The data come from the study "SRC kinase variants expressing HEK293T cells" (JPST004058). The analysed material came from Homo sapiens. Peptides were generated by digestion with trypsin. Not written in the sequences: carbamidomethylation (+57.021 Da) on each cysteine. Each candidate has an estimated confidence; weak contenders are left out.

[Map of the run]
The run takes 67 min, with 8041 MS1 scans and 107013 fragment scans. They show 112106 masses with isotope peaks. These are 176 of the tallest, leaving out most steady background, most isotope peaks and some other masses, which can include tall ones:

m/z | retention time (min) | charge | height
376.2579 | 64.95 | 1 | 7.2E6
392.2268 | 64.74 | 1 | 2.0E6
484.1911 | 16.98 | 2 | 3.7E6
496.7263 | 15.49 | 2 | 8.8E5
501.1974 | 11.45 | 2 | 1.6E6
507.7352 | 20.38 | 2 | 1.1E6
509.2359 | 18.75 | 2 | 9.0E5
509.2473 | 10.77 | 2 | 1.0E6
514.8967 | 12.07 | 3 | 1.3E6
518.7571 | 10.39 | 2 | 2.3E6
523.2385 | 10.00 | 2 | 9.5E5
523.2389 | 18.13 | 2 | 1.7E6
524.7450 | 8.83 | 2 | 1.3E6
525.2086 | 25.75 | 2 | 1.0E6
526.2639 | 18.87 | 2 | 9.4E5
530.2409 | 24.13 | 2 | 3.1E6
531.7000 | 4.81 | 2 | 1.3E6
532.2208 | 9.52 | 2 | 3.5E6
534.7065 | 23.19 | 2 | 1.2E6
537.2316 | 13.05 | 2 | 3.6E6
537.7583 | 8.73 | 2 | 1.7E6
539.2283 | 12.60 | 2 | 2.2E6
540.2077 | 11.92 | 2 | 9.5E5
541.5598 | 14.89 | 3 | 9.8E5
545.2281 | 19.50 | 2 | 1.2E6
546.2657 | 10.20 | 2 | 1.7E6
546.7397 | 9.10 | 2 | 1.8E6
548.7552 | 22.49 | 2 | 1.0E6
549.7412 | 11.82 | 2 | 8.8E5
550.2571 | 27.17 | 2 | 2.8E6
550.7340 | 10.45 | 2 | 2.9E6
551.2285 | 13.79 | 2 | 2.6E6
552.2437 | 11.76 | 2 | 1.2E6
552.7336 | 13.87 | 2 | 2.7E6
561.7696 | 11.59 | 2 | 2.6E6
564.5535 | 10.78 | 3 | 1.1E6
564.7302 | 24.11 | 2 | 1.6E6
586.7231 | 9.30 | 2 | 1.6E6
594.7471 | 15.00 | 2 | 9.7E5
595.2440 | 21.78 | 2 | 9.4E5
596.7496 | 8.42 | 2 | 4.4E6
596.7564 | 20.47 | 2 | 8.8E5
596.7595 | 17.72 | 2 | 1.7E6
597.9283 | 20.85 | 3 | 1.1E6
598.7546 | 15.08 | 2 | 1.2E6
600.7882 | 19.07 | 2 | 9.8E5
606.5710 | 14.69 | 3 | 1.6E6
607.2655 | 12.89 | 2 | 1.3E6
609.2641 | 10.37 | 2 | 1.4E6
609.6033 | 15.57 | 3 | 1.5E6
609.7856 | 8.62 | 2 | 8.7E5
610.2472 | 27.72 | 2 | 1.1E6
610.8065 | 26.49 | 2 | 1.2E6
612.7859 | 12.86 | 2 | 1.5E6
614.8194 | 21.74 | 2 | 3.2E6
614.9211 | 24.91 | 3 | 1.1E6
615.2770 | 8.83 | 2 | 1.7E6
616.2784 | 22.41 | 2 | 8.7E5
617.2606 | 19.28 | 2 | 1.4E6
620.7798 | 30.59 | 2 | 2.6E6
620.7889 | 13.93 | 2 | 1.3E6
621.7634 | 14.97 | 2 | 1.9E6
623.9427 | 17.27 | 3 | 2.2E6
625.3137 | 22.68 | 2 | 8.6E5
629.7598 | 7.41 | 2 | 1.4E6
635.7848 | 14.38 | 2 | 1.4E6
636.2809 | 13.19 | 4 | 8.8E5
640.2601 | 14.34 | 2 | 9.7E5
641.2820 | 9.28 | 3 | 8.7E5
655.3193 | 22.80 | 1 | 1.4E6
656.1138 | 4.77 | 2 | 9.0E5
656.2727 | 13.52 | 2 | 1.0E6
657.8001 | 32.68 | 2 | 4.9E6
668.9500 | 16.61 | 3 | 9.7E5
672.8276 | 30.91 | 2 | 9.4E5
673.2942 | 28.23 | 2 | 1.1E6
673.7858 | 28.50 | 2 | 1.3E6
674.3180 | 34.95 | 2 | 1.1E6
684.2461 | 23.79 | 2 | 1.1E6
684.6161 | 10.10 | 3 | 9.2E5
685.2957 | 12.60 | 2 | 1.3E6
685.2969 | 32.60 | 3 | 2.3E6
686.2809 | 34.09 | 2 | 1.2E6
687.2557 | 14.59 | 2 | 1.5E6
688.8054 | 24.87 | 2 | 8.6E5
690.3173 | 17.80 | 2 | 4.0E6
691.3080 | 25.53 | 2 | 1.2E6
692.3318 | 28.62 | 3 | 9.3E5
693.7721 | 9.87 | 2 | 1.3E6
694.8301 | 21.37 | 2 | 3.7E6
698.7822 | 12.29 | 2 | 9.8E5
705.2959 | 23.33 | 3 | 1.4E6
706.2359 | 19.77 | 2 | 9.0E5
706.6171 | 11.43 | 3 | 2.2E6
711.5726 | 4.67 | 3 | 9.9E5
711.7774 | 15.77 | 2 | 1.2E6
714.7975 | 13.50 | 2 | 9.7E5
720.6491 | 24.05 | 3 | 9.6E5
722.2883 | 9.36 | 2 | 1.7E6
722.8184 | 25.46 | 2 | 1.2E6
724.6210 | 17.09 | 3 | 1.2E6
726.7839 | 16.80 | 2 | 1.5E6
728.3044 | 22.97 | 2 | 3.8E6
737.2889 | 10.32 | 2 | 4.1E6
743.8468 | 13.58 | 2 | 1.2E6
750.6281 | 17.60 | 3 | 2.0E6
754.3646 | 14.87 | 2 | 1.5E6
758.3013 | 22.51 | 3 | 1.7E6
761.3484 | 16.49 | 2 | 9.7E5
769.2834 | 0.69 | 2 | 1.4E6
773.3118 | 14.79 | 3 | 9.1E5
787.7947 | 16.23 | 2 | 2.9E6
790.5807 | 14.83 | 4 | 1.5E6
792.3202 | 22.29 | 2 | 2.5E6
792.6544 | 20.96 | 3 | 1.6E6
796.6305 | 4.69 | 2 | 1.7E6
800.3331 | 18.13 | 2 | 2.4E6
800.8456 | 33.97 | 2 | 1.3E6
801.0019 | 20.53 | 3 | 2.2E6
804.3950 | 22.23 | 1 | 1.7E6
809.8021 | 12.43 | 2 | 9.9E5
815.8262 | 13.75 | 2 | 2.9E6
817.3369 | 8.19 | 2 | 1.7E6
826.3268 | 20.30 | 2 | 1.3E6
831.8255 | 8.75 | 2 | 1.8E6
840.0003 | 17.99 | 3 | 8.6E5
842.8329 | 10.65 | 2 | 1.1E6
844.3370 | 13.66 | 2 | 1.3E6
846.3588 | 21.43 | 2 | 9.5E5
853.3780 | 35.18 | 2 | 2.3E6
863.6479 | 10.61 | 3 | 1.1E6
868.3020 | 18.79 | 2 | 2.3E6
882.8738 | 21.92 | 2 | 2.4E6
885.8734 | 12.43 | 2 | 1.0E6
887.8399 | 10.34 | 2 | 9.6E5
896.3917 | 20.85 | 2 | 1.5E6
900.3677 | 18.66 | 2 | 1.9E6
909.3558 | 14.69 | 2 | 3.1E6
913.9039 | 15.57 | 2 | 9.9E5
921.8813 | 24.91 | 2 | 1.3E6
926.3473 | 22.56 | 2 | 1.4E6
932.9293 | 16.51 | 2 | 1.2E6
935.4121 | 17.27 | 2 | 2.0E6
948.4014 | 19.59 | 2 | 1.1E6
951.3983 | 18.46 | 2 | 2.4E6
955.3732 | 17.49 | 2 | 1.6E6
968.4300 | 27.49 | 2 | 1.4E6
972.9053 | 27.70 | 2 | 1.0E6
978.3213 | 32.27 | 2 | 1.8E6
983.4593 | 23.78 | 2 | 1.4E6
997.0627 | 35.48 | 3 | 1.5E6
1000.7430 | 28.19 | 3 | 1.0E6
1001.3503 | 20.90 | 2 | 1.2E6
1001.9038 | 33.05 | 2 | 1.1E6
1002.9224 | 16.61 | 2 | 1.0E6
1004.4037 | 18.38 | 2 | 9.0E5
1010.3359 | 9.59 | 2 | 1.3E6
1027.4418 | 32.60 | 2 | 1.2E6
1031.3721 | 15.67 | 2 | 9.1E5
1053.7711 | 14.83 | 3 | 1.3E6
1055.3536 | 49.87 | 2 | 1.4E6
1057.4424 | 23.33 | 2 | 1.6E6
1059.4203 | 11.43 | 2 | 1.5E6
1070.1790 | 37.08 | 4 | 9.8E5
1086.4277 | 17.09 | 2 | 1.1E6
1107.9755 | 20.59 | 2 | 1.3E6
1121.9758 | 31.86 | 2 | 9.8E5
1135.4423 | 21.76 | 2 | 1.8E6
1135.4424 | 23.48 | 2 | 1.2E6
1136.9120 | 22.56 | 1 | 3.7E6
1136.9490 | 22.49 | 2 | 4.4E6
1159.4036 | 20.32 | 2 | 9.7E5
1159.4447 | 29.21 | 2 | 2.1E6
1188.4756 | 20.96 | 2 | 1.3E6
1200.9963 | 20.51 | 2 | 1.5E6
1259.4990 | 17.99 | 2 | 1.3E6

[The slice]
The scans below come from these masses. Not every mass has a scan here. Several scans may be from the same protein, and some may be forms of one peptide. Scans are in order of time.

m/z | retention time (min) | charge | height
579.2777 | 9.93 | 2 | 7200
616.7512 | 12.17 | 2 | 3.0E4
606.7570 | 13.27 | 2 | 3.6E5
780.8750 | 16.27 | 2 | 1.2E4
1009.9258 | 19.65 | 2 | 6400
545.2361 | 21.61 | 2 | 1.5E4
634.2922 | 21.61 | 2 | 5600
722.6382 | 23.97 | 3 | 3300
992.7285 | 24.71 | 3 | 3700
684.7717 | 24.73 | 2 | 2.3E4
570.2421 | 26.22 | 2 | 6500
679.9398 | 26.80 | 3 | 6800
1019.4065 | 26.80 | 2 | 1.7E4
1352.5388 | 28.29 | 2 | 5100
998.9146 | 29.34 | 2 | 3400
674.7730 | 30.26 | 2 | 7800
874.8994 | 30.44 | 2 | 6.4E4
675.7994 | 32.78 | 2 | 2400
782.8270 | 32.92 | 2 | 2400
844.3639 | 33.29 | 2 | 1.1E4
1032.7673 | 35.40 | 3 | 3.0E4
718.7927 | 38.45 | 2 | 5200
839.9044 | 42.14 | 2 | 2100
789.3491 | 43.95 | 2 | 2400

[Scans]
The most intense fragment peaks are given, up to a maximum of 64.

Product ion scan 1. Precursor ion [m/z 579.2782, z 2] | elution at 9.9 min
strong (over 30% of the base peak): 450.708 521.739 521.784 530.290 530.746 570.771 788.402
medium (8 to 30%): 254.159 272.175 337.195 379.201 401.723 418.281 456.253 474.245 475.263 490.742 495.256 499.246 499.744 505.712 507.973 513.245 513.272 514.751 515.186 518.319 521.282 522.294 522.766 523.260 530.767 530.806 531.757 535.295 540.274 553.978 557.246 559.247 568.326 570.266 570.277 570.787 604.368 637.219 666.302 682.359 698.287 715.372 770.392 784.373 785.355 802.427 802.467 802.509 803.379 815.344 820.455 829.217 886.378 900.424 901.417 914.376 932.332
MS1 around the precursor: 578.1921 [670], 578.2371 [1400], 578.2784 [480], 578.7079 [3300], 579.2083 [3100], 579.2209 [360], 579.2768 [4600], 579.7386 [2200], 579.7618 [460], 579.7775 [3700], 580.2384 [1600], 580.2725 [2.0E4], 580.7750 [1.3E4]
Assignments:
272.175	y2+ +PR
666.302	y6+
900.424	y8+ +PH
450.708	y8++
514.751	y9++ +K
886.378	b8+
568.326	y6-H3PO4+
785.355	y7-H2O+
802.427	y8-H3PO4+
401.723	y8-H3PO4++
474.245	b4-H2O+
788.402	b8-H3PO4+
530.290	prec-H3PO4++
570.277	prec-H2O++
570.771	prec-NH3++
Possible sequences:
1) EKPHAGVS[Phospho]PR (prob. 0.90)
Source protein: Lysine-specific demethylase 9 (RSBN1, Q5VWQ0)

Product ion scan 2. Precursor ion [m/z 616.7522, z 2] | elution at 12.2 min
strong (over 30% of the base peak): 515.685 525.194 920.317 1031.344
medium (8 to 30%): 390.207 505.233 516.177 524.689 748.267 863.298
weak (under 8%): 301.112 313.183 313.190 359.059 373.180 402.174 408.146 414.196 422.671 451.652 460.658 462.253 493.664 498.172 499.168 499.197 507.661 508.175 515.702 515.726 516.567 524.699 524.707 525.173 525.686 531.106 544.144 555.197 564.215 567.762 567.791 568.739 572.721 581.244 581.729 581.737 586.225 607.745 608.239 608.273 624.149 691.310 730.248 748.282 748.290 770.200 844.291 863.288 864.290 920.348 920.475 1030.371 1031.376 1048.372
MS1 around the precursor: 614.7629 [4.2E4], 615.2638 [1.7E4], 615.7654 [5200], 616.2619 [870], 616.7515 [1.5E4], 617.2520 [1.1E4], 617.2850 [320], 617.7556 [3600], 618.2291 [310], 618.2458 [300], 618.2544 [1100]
Assignments:
390.207	y3+ +QSR
505.233	y4+ +D
748.267	y5+ +Y[Phospho]
863.298	y6+ +D
920.317	y7+ +G
460.658	y7++
1048.372	y8+ +Q
524.689	y8++
581.244	y9++ +L
313.190	b3+ +ALQ
373.180	y3-NH3+
730.248	y5-H2O+
451.652	y7-H2O++
1030.371	y8-H2O+
1031.344	y8-NH3+
515.685	y8-H2O++
516.177	y8-NH3++
572.721	y9-NH3++
567.762	prec-H3PO4++
607.745	prec-H2O++
608.239	prec-NH3++
301.112	int. QGD
414.196	int. LQGD
544.144	int. QGDY[Phospho]
Possible sequences:
1) ALQGDY[Phospho]DQSR (prob. 0.99)
Source protein: Mitotic spindle assembly checkpoint protein MAD1 (MAD1L1, Q9Y6D9)

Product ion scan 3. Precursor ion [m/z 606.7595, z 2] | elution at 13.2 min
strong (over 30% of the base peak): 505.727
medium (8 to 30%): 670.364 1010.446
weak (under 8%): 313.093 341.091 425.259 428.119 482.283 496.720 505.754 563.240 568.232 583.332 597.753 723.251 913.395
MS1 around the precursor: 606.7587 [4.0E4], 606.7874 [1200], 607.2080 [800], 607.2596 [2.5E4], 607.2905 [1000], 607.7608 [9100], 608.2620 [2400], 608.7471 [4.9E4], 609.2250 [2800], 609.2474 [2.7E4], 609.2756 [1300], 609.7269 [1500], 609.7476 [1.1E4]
Assignments:
425.259	y3+ +HLR
482.283	y4+ +G
583.332	y5+ +T
670.364	y6+ +S
913.395	y7+ +Y[Phospho]
1010.446	y8+ +P
505.727	y8++
563.240	y9++ +D
496.720	y8-H2O++
597.753	prec-H2O++
313.093	int. PY[Phospho]-CO
341.091	int. PY[Phospho]
428.119	int. PY[Phospho]S
723.251	int. PY[Phospho]STGH
Possible sequences:
1) SDPY[Phospho]STGHLR (prob. 0.99)
Source protein: Bromodomain-containing protein 4 (BRD4, O60885)

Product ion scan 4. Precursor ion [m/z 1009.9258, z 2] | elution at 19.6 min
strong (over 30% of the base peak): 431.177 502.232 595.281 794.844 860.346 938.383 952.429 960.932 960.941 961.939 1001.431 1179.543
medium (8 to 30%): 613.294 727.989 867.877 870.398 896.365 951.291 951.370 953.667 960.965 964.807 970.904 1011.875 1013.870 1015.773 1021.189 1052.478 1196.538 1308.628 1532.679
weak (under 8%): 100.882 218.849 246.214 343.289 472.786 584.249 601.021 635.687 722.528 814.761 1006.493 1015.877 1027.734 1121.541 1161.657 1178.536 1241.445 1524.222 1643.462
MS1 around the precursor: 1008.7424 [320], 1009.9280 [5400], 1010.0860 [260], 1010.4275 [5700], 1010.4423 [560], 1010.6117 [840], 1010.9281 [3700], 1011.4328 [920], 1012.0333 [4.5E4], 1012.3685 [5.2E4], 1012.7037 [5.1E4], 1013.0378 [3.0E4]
Assignments:
794.844	y13++
431.177	b4+
938.383	b8+
1179.543	b10+ +LQ
1532.679	b13+ +EHS
867.877	b15++ +TT
951.370	b16++ +S[Phospho]
613.294	y6-H3PO4+
870.398	y8-H3PO4+
960.941	prec-H3PO4++
1001.431	prec-NH3++
Possible sequences:
1) LDSDQQHNLQEHSTTS[Phospho]V (prob. 0.50)
2) LDSDQQHNLQEHSTT[Phospho]SV (prob. 0.25)
3) LDSDQQHNLQEHST[Phospho]TSV (prob. 0.15)
Source protein: Lysine-specific demethylase 9 (RSBN1, Q5VWQ0)

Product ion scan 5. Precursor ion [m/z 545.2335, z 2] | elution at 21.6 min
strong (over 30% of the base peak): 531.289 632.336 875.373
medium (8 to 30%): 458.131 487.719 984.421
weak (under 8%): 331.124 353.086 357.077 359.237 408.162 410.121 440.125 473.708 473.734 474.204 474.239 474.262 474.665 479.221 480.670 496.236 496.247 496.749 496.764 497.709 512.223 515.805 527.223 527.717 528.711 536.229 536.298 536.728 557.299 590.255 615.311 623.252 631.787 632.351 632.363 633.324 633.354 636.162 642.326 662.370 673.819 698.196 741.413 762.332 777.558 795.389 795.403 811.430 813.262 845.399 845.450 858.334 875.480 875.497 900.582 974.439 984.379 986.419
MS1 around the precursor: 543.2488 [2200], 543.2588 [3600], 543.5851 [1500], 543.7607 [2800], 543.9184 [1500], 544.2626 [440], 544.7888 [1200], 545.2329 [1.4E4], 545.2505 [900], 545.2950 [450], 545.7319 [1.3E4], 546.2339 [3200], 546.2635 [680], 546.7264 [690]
Assignments:
359.237	y3+ +ALR
474.262	y4+ +D
531.289	y5+ +G
632.336	y6+ +T
875.373	y7+ +Y[Phospho]
974.439	y8+ +V
487.719	y8++
458.131	b3+ +DVY[Phospho]
615.311	y6-NH3+
858.334	y7-NH3+
440.125	b3-H2O+
496.247	prec-H3PO4++
536.229	prec-H2O++
536.728	prec-NH3++
Possible sequences:
1) DVY[Phospho]TGDALR (prob. 0.99)
Source protein: Proteasome subunit beta type-1 (PSMB1, P20618)

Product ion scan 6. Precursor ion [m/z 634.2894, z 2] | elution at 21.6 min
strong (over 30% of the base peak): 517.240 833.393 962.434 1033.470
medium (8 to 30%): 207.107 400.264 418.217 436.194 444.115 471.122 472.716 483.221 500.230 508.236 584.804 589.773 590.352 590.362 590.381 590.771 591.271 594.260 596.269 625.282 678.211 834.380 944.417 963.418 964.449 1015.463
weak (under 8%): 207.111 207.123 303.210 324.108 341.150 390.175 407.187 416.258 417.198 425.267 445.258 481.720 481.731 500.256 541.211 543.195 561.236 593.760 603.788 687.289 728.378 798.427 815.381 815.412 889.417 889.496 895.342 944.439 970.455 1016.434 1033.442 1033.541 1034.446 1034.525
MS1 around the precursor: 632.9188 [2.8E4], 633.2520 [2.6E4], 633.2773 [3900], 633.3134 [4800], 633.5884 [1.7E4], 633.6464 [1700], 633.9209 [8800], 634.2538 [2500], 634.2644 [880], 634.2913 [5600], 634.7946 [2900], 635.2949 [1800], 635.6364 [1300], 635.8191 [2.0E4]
Assignments:
303.210	y2+ +RK
590.362	y5+ +SSL
833.393	y6+ +Y[Phospho]
417.198	y6++
962.434	y7+ +E
481.720	y7++
1033.470	y8+ +A
517.240	y8++
590.771	y9++ +F
678.211	b5+
561.236	b9++
815.381	y6-H2O+
944.417	y7-H2O+
472.716	y7-H2O++
1015.463	y8-H2O+
1016.434	y8-NH3+
508.236	y8-H2O++
207.111	a2+
625.282	prec-H2O++
444.115	int. AEY[Phospho]
Possible sequences:
1) SFAEY[Phospho]SSLRK (prob. 0.99)
Source protein: Zinc finger protein 410 (ZNF410, Q86VK4)

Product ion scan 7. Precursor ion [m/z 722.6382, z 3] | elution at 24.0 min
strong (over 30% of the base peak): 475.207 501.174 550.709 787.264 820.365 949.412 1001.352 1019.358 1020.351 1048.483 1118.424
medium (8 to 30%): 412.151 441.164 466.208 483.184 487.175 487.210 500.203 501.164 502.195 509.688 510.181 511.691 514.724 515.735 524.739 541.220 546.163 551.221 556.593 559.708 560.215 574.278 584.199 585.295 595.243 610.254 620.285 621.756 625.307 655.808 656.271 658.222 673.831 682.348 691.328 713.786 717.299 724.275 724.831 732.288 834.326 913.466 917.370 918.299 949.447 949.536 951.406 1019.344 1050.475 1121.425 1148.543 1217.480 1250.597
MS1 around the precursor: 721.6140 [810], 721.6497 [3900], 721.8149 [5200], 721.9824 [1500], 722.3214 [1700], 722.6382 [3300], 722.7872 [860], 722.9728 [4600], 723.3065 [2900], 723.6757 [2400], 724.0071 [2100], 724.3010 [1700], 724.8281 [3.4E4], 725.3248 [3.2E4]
Assignments:
620.285	y5+
691.328	y6+ +A
820.365	y7+ +E
949.412	y8+ +E
475.207	y8++
1048.483	y9+ +V
524.739	y9++
574.278	y10++ +V
658.222	b4+
787.264	b5+ +E
918.299	b6+ +M
1019.358	b7+ +T
510.181	b7++
1118.424	b8+ +V
559.708	b8++
1217.480	b9+ +V
466.208	y8-H2O++
515.735	y9-H2O++
1001.352	b7-H2O+
501.174	b7-H2O++
550.709	b8-H2O++
Possible sequences:
1) Y[Phospho]REEEMTVVEEADDDKK (prob. 0.99)
Source protein: Beta-catenin-like protein 1 (CTNNBL1, Q8WYA6)

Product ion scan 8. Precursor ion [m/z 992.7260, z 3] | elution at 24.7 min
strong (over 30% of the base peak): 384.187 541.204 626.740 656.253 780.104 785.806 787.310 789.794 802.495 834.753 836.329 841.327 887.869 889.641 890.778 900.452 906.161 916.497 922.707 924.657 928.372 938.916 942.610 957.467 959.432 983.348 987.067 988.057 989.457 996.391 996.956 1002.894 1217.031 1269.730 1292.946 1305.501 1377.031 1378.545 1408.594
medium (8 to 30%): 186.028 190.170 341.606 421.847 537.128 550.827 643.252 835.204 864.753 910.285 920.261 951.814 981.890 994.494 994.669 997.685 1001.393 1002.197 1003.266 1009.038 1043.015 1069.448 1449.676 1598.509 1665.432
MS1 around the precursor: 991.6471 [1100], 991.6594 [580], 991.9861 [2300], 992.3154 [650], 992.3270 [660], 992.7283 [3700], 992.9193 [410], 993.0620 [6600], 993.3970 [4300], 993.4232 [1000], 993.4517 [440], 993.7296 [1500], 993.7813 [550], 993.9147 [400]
Assignments:
1305.501	y10+
541.204	b5+
785.806	b13++
836.329	b14++ +T
981.890	b16++ +QY
626.740	b11-H2O++
Possible sequences:
1) SHSDNDRPNCSWNTQYSSAY[Phospho]YTSR (prob. 0.30)
2) SHSDNDRPNCSWNTQYSSAYY[Phospho]TSR (prob. 0.25)
3) another sequence or form (prob. 0.45)
Source protein: Isoform 3 of Serine/arginine-rich splicing factor 10 (SRSF10, O75494-3), if the peptide is right

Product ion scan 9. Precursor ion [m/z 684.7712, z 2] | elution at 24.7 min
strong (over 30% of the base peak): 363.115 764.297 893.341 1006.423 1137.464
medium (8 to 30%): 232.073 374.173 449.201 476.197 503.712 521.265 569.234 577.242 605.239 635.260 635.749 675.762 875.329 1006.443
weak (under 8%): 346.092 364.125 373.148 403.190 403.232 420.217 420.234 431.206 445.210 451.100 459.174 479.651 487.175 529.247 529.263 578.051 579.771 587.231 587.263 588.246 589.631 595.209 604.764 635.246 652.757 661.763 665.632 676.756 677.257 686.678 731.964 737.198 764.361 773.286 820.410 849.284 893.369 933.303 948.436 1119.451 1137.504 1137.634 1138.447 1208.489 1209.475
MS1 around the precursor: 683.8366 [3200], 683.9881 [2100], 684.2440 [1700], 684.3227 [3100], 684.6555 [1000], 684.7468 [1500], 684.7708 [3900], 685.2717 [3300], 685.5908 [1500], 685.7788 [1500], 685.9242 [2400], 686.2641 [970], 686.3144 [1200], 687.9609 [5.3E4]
Assignments:
420.217	y4+
521.265	y5+ +T
764.297	y6+ +Y[Phospho]
893.341	y7+ +E
1006.423	y8+ +L
503.712	y8++
1137.464	y9+ +M
569.234	y9++
1208.489	y10+ +A
604.764	y10++
232.073	b2+ +CA
363.115	b3+ +M
476.197	b4+ +L
605.239	b5+ +E
403.190	y4-NH3+
875.329	y7-H2O+
1119.451	y9-H2O+
587.231	b5-H2O+
577.242	a5+
675.762	prec-H2O++
374.173	int. MLE
445.210	int. AMLE
Possible sequences:
1) CAMLEY[Phospho]TTGSR (prob. 0.99)
Source protein: General transcription factor 3C polypeptide 1 (GTF3C1, Q12789)

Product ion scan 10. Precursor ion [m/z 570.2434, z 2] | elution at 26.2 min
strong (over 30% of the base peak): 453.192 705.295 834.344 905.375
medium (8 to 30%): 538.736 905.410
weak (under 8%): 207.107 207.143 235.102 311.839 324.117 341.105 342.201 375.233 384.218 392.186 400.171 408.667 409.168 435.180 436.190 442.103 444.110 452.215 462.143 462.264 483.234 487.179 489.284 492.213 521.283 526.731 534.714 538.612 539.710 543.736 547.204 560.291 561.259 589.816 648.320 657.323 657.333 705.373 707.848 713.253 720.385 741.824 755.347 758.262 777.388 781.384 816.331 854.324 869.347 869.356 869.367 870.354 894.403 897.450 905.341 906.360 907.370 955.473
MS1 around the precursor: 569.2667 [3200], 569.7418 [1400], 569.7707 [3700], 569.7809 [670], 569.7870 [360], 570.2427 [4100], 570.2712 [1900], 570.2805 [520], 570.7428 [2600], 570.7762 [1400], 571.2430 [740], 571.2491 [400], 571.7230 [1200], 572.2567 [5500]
Relative to scan 6, the neutral mass is about 128.09 Da lighter. Shifted by that mass, divided by the ion's charge: that scan's y5+ to 462.264 (y4+ here), y6+ to 705.295 (y5+ here), y7+ to 834.344 (y6+ here), y8+ to 905.375 (y7+ here), y8++ to 453.192 (y7++ here).
Assignments:
375.233	y3+ +SLR
462.264	y4+ +S
705.295	y5+ +Y[Phospho]
834.344	y6+ +E
905.375	y7+ +A
453.192	y7++
526.731	y8++ +F
435.180	b4+
816.331	y6-H2O+
408.667	y6-H2O++
409.168	y6-NH3++
Possible sequences:
1) SFAEY[Phospho]SSLR (prob. 0.99)
Source protein: Zinc finger protein 410 (ZNF410, Q86VK4)

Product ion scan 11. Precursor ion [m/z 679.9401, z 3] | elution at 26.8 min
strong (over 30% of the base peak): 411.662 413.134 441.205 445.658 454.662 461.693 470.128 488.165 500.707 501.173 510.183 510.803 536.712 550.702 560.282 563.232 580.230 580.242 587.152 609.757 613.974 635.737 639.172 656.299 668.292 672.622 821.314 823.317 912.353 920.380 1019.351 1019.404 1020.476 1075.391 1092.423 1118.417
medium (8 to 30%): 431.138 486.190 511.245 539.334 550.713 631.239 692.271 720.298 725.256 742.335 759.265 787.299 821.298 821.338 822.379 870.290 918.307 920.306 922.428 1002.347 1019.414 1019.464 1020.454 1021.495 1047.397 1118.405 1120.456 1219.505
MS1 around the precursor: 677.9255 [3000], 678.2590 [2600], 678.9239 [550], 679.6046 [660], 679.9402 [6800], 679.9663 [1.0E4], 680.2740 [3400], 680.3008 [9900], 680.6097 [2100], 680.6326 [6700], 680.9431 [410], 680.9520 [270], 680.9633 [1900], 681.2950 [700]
Against scan 7, the neutral mass is about 128.09 Da lighter. Recurring here: scan 7's b6+, b7+, b7++ and b8+. Shifted by that mass: that scan's y6+ to 563.232 (y5+ here), y7+ to 692.271 (y6+ here), y8+ to 821.314 (y7+ here), y9+ to 920.380 (y8+ here).
Assignments:
563.232	y5+
692.271	y6+ +E
821.314	y7+ +E
920.380	y8+ +V
1019.464	y9+ +V
918.307	b6+
1019.351	b7+ +T
510.183	b7++
1118.417	b8+ +V
501.173	b7-H2O++
550.713	b8-H2O++
1019.404	prec++
431.138	int. EADD
Possible sequences:
1) Y[Phospho]REEEMTVVEEADDDK (prob. 0.90)
Source protein: Beta-catenin-like protein 1 (CTNNBL1, Q8WYA6)

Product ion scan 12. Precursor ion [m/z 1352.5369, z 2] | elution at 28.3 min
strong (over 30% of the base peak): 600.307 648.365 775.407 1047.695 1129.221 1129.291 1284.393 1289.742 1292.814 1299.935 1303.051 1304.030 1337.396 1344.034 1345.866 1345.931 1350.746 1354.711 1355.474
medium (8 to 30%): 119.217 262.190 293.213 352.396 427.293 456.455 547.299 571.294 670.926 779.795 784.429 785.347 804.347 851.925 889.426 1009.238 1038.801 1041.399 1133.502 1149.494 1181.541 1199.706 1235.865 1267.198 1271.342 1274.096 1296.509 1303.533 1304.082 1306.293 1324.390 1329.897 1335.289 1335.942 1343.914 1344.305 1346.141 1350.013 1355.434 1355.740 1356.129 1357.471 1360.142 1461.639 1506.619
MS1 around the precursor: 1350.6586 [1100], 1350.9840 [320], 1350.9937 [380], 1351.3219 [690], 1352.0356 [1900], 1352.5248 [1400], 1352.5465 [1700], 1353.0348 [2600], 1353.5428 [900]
Assignments:
889.426	y9+
1133.502	y11+ +ED
1506.619	y14+ +EDE
1303.051	prec-H3PO4++
Possible sequences:
1) S[Phospho]LGKDGSLEDDEDEEDDLDEGVGGK selected as M+1 (prob. 0.60)
2) another sequence or form (prob. 0.40)
Source protein: General transcription factor 3C polypeptide 1 (GTF3C1, Q12789), if the peptide is right

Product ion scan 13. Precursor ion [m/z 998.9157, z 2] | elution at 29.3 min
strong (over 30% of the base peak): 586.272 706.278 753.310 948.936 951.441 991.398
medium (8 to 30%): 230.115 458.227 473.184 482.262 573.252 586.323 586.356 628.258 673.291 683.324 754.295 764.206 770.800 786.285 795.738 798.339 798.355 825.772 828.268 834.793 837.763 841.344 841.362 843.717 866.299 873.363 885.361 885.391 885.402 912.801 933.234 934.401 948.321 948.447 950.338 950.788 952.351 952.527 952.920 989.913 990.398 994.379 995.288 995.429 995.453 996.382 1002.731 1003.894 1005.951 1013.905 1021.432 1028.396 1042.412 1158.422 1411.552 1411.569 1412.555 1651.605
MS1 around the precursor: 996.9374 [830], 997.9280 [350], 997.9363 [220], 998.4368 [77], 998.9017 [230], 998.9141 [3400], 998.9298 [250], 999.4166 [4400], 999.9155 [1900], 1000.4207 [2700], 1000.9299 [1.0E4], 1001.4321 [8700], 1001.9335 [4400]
Assignments:
1411.552	y12+
706.278	y12++
770.800	y13++ +E
586.272	b5+
683.324	b6+ +P
798.355	b7+ +D
885.391	b8+ +S
1651.605	y14-H2O+
989.913	prec-H2O++
990.398	prec-NH3++
1412.555	y12+ isotope
Possible sequences:
1) LDVEEPDSANSSFY[Phospho]STR (prob. 0.75)
2) LDVEEPDSANSSFYS[Phospho]TR (prob. 0.05)
3) another sequence or form (prob. 0.20)
Source protein: Nuclear mitotic apparatus protein 1 (NUMA1, Q14980), if the peptide is right

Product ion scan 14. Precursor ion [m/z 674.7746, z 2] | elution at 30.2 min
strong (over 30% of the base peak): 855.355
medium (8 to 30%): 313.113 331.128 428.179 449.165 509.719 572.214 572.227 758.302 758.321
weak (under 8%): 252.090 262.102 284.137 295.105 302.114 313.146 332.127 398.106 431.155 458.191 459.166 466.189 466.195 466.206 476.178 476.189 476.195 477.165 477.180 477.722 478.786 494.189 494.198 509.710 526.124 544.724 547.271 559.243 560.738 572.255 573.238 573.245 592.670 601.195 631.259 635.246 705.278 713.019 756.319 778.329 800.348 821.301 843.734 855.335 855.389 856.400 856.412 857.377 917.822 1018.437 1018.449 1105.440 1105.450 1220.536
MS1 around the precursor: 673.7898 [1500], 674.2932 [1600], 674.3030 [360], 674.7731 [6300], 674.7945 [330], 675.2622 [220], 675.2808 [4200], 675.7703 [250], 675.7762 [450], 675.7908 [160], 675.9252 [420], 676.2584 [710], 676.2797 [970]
Assignments:
572.227	y4+
758.302	y5+ +W
855.355	y6+ +P
428.179	y6++
1018.437	y7+ +Y
509.710	y7++
1105.450	y8+ +S
331.128	b3+ +ENS
494.189	b4+ +Y
544.724	y8-NH3++
313.113	b3-H2O+
476.178	b4-H2O+
477.165	b4-NH3+
573.238	b5-H2O+
466.195	a4+
Possible sequences:
1) ENSYPWPY[Phospho]GR (prob. 0.99)
Source protein: Aurora kinase B (AURKB, Q96GD4)

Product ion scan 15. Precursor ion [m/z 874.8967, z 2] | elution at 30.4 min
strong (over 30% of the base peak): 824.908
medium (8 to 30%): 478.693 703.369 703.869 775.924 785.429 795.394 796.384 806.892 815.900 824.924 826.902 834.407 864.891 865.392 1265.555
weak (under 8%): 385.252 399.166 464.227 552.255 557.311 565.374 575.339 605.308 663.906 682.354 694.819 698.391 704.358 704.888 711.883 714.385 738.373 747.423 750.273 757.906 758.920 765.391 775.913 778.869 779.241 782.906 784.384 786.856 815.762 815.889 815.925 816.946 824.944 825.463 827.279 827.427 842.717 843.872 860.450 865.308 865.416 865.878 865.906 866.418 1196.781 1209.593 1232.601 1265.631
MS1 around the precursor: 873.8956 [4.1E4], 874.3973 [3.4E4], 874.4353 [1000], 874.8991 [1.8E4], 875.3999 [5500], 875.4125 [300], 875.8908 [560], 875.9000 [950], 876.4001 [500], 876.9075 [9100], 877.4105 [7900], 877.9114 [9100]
Assignments:
385.252	y3+ +PIR
552.255	y4+ +S[Phospho]
796.384	y6+ +FP
698.391	y6-H3PO4+
865.878	prec-H2O++
Possible sequences:
1) EAADWVSGHFPS[Phospho]PIR (prob. 0.40)
2) another sequence or form (prob. 0.60)
Source protein: DNA polymerase delta catalytic subunit (POLD1, P28340), if the peptide is right

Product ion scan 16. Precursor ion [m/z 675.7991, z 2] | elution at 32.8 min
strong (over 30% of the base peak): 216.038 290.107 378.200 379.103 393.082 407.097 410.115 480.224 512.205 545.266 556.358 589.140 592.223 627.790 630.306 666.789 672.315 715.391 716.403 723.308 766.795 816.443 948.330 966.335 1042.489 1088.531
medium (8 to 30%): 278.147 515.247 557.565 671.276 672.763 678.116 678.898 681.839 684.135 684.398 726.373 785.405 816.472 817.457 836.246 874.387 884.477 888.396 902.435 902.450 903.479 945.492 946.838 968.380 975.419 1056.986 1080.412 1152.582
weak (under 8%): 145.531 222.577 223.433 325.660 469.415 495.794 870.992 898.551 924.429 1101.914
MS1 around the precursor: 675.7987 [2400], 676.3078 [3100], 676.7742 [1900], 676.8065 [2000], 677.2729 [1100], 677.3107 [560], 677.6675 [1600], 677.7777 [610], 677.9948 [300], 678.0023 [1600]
Assignments:
715.391	y6+
816.443	y7+ +T
407.097	b2+ +YY[Phospho]
966.335	b7+
836.246	b6-NH3+
948.330	b7-H2O+
379.103	a2+
666.789	prec-H2O++
Possible sequences:
1) YY[Phospho]QTCGLLPR (prob. 0.50)
2) Y[Phospho]YQTCGLLPR (prob. 0.40)
Source protein: Tonsoku-like protein (TONSL, Q96HA7)

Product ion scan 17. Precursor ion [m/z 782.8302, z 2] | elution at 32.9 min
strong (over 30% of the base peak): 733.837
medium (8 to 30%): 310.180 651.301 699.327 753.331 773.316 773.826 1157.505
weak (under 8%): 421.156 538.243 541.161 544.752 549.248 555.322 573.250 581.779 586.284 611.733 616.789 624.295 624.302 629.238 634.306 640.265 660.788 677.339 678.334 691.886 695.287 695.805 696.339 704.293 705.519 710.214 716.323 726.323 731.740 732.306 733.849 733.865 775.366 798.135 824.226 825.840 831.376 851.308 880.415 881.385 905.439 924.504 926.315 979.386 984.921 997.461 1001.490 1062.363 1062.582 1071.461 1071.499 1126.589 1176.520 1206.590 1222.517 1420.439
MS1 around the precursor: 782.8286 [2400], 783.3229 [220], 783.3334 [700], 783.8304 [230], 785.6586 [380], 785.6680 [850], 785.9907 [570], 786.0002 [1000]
Assignments:
310.180	y2+ +YK
586.284	y4+ +FE
699.327	y10++
421.156	b3+ +S[Phospho]PR
851.308	b6+ +DWE
979.386	b7+ +Q
696.339	y5-H2O+
624.295	b5-H3PO4+
753.331	b6-H3PO4+
881.385	b7-H3PO4+
1157.505	b9-H3PO4+
660.788	b10-H3PO4++
733.837	prec-H3PO4++
773.826	prec-H2O++
Possible sequences:
1) S[Phospho]PRDWEQFEYK (prob. 0.99)
Source protein: Nuclear mitotic apparatus protein 1 (NUMA1, Q14980)

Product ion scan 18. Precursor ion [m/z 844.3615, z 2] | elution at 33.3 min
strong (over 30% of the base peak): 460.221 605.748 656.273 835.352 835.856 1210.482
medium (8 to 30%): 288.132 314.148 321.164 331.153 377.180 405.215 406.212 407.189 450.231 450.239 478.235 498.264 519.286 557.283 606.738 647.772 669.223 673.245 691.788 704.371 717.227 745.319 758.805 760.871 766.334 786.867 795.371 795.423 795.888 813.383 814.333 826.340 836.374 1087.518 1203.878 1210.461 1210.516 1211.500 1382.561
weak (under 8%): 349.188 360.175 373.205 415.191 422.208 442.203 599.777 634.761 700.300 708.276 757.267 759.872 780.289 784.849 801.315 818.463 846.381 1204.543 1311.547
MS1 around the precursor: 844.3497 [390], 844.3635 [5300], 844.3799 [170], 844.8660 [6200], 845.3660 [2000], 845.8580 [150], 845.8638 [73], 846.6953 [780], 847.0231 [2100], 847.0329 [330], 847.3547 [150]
Assignments:
813.383	y7+
407.189	y7++
1210.482	y10+ +PY[Phospho]G
605.748	y10++
1311.547	y11+ +T
656.273	y11++
1382.561	y12+ +A
691.788	y12++
377.180	b4+
478.235	b5+ +T
288.132	b3-H2O+
460.221	b5-H2O+
349.188	a4+
450.231	a5+
795.371	prec-H3PO4++
835.352	prec-H2O++
835.856	prec-NH3++
Possible sequences:
1) ASFATPY[Phospho]GYAMETAK (prob. 0.80)
2) ASFATPYGY[Phospho]AMETAK (prob. 0.10)
Source protein: Probable bifunctional dTTP/UTP pyrophosphatase/methyltransferase protein (ASMTL, O95671)

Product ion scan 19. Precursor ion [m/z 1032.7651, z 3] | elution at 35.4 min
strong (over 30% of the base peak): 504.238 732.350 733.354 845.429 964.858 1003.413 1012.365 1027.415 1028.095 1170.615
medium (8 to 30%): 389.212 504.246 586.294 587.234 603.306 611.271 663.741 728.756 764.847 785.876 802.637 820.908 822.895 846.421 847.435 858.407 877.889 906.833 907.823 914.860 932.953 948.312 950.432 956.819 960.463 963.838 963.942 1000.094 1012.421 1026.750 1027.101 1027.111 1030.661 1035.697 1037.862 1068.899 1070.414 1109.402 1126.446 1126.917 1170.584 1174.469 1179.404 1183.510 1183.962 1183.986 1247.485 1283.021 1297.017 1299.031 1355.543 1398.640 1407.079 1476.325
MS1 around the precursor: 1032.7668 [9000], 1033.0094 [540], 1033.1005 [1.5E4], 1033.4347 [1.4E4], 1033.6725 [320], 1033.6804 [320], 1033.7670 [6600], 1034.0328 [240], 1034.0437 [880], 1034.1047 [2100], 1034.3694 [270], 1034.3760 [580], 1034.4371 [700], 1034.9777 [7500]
Assignments: nothing assigned
Possible sequences: no confident match

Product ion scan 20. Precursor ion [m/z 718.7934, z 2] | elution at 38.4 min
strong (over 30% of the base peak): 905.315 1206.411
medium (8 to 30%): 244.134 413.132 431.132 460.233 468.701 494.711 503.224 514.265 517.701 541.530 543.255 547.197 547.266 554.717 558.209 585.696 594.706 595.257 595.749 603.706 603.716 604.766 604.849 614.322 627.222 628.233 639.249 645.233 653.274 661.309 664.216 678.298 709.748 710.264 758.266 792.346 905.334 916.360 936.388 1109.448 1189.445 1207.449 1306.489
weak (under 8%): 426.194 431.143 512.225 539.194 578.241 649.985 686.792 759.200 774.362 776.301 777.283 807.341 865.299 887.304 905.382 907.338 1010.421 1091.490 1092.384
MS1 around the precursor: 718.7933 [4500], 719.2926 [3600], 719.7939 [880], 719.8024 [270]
Assignments:
661.309	y6+
792.346	y7+ +M
558.209	b4+
645.233	b5+ +S
905.315	b7+ +ME
1206.411	b10+ +EGD
603.706	b10++
460.233	b4-H3PO4+
547.266	b5-H3PO4+
627.222	b5-H2O+
678.298	b6-H3PO4+
758.266	b6-H2O+
807.341	b7-H3PO4+
887.304	b7-H2O+
936.388	b8-H3PO4+
468.701	b8-H3PO4++
554.717	b10-H3PO4++
594.706	b10-H2O++
431.143	int. EEGD
Possible sequences:
1) RSS[Phospho]FSMEEGDVL (prob. 0.55)
2) RS[Phospho]SFSMEEGDVL (prob. 0.45)
Source protein: Transcription factor EB (TFEB, P19484)

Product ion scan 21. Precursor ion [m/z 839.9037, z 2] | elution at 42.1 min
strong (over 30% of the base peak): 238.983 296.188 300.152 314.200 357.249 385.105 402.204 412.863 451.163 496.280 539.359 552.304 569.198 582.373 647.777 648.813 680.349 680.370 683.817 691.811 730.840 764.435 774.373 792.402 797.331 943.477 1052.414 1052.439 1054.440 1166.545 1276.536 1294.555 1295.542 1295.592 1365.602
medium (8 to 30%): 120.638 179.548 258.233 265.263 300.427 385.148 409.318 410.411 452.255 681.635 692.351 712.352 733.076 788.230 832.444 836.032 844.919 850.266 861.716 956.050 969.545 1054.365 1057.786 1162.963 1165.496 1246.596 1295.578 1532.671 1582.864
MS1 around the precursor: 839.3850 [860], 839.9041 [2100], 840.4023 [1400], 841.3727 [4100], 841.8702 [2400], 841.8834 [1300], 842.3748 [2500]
Assignments:
552.304	y4+
680.370	y5+ +Q
1052.439	y7+ +Y[Phospho]E
1165.496	y8+ +I
1294.555	y9+ +E
647.777	y9++
1365.602	y10+ +A
1532.671	b12+
1276.536	y9-H2O+
730.840	y11-H2O++
496.280	b5-H2O+
Possible sequences:
1) LSLAEIY[Phospho]EQEYIK (prob. 0.98)
Source protein: U3 small nucleolar ribonucleoprotein protein MPP10 (MPHOSPH10, O00566)

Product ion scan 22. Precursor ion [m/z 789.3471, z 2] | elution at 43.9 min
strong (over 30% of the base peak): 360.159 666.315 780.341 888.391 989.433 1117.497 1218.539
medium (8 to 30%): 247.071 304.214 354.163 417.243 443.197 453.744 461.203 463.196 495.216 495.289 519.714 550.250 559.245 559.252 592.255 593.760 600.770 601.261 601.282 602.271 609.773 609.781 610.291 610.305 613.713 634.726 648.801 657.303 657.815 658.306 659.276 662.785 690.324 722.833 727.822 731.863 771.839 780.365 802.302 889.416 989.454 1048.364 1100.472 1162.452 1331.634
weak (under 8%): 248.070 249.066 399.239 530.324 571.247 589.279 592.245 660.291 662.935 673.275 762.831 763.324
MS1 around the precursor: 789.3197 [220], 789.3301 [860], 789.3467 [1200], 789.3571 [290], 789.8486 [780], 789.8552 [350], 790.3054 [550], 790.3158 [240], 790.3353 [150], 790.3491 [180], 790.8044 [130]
Assignments:
417.243	y3+ +IER
530.324	y4+ +L
888.391	y6+ +Y[Phospho]D
989.433	y7+ +T
495.216	y7++
1117.497	y8+ +Q
559.252	y8++
1218.539	y9+ +T
609.773	y9++
1331.634	y10+ +L
666.315	y10++
247.071	b2+ +DM
360.159	b3+ +L
461.203	b4+ +T
690.324	b6+ +QT
1048.364	b8+ +Y[Phospho]D
399.239	y3-H2O+
1100.472	y8-NH3+
550.250	y8-H2O++
600.770	y9-H2O++
601.261	y9-NH3++
657.303	y10-H2O++
657.815	y10-NH3++
722.833	y11-H2O++
443.197	b4-H2O+
571.247	b5-H2O+
673.275	b6-NH3+
780.341	prec-H2O++
Possible sequences:
1) DMLTQTY[Phospho]DLIER (prob. 0.99)
Source protein: General transcription factor 3C polypeptide 1 (GTF3C1, Q12789)

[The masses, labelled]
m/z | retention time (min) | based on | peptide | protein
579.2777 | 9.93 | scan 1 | EKPHAGVS[Phospho]PR | RSBN1
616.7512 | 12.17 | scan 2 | ALQGDY[Phospho]DQSR | MAD1L1
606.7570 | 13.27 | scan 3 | SDPY[Phospho]STGHLR | BRD4
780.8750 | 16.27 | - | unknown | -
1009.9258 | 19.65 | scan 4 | LDSDQQHNLQEHSTTS[Phospho]V (site uncertain) | RSBN1
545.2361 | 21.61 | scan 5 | DVY[Phospho]TGDALR | PSMB1
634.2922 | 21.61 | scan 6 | SFAEY[Phospho]SSLRK | ZNF410
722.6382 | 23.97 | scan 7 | Y[Phospho]REEEMTVVEEADDDKK | CTNNBL1
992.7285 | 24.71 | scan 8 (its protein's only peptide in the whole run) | SHSDNDRPNCSWNTQYSSAY[Phospho]YTSR (only a guess) | SRSF10, if the peptide is right (rests on one peptide)
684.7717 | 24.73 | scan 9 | CAMLEY[Phospho]TTGSR | GTF3C1
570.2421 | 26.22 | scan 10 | SFAEY[Phospho]SSLR | ZNF410
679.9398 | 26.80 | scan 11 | Y[Phospho]REEEMTVVEEADDDK | CTNNBL1
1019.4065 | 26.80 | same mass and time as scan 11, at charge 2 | Y[Phospho]REEEMTVVEEADDDK | CTNNBL1
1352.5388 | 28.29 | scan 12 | S[Phospho]LGKDGSLEDDEDEEDDLDEGVGGK selected as M+1 (uncertain) | GTF3C1, if the peptide is right
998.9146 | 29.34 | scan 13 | LDVEEPDSANSSFY[Phospho]STR (uncertain) | NUMA1, if the peptide is right
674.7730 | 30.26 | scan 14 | ENSYPWPY[Phospho]GR | AURKB
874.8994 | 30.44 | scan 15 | EAADWVSGHFPS[Phospho]PIR (only a guess) | POLD1, if the peptide is right
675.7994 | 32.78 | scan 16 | YY[Phospho]QTCGLLPR (site uncertain) | TONSL
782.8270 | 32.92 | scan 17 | S[Phospho]PRDWEQFEYK | NUMA1
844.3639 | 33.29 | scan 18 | ASFATPY[Phospho]GYAMETAK (site uncertain) | ASMTL
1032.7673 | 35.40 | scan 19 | unknown | -
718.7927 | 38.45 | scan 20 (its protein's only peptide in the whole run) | RSS[Phospho]FSMEEGDVL (site uncertain) | TFEB (rests on one peptide)
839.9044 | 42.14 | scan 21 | LSLAEIY[Phospho]EQEYIK | MPHOSPH10
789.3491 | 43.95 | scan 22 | DMLTQTY[Phospho]DLIER | GTF3C1

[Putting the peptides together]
- Scans 1 and 4: 2 peptides of Lysine-specific demethylase 9 (RSBN1, Q5VWQ0). These scans cover residues 74-83 and 786-802 of its 802 residues.
- Scans 6 and 10: 2 peptides of Zinc finger protein 410 (ZNF410, Q86VK4). These scans cover residues 319-328 of its 478 residues.
- Scans 7 and 11: 2 peptides of Beta-catenin-like protein 1 (CTNNBL1, Q8WYA6). These scans cover residues 41-57 of its 563 residues.
- Scans 9 and 22: 2 peptides of General transcription factor 3C polypeptide 1 (GTF3C1, Q12789). These scans cover residues 367-378 and 1091-1101 of its 2109 residues. Scan 12 may belong here too.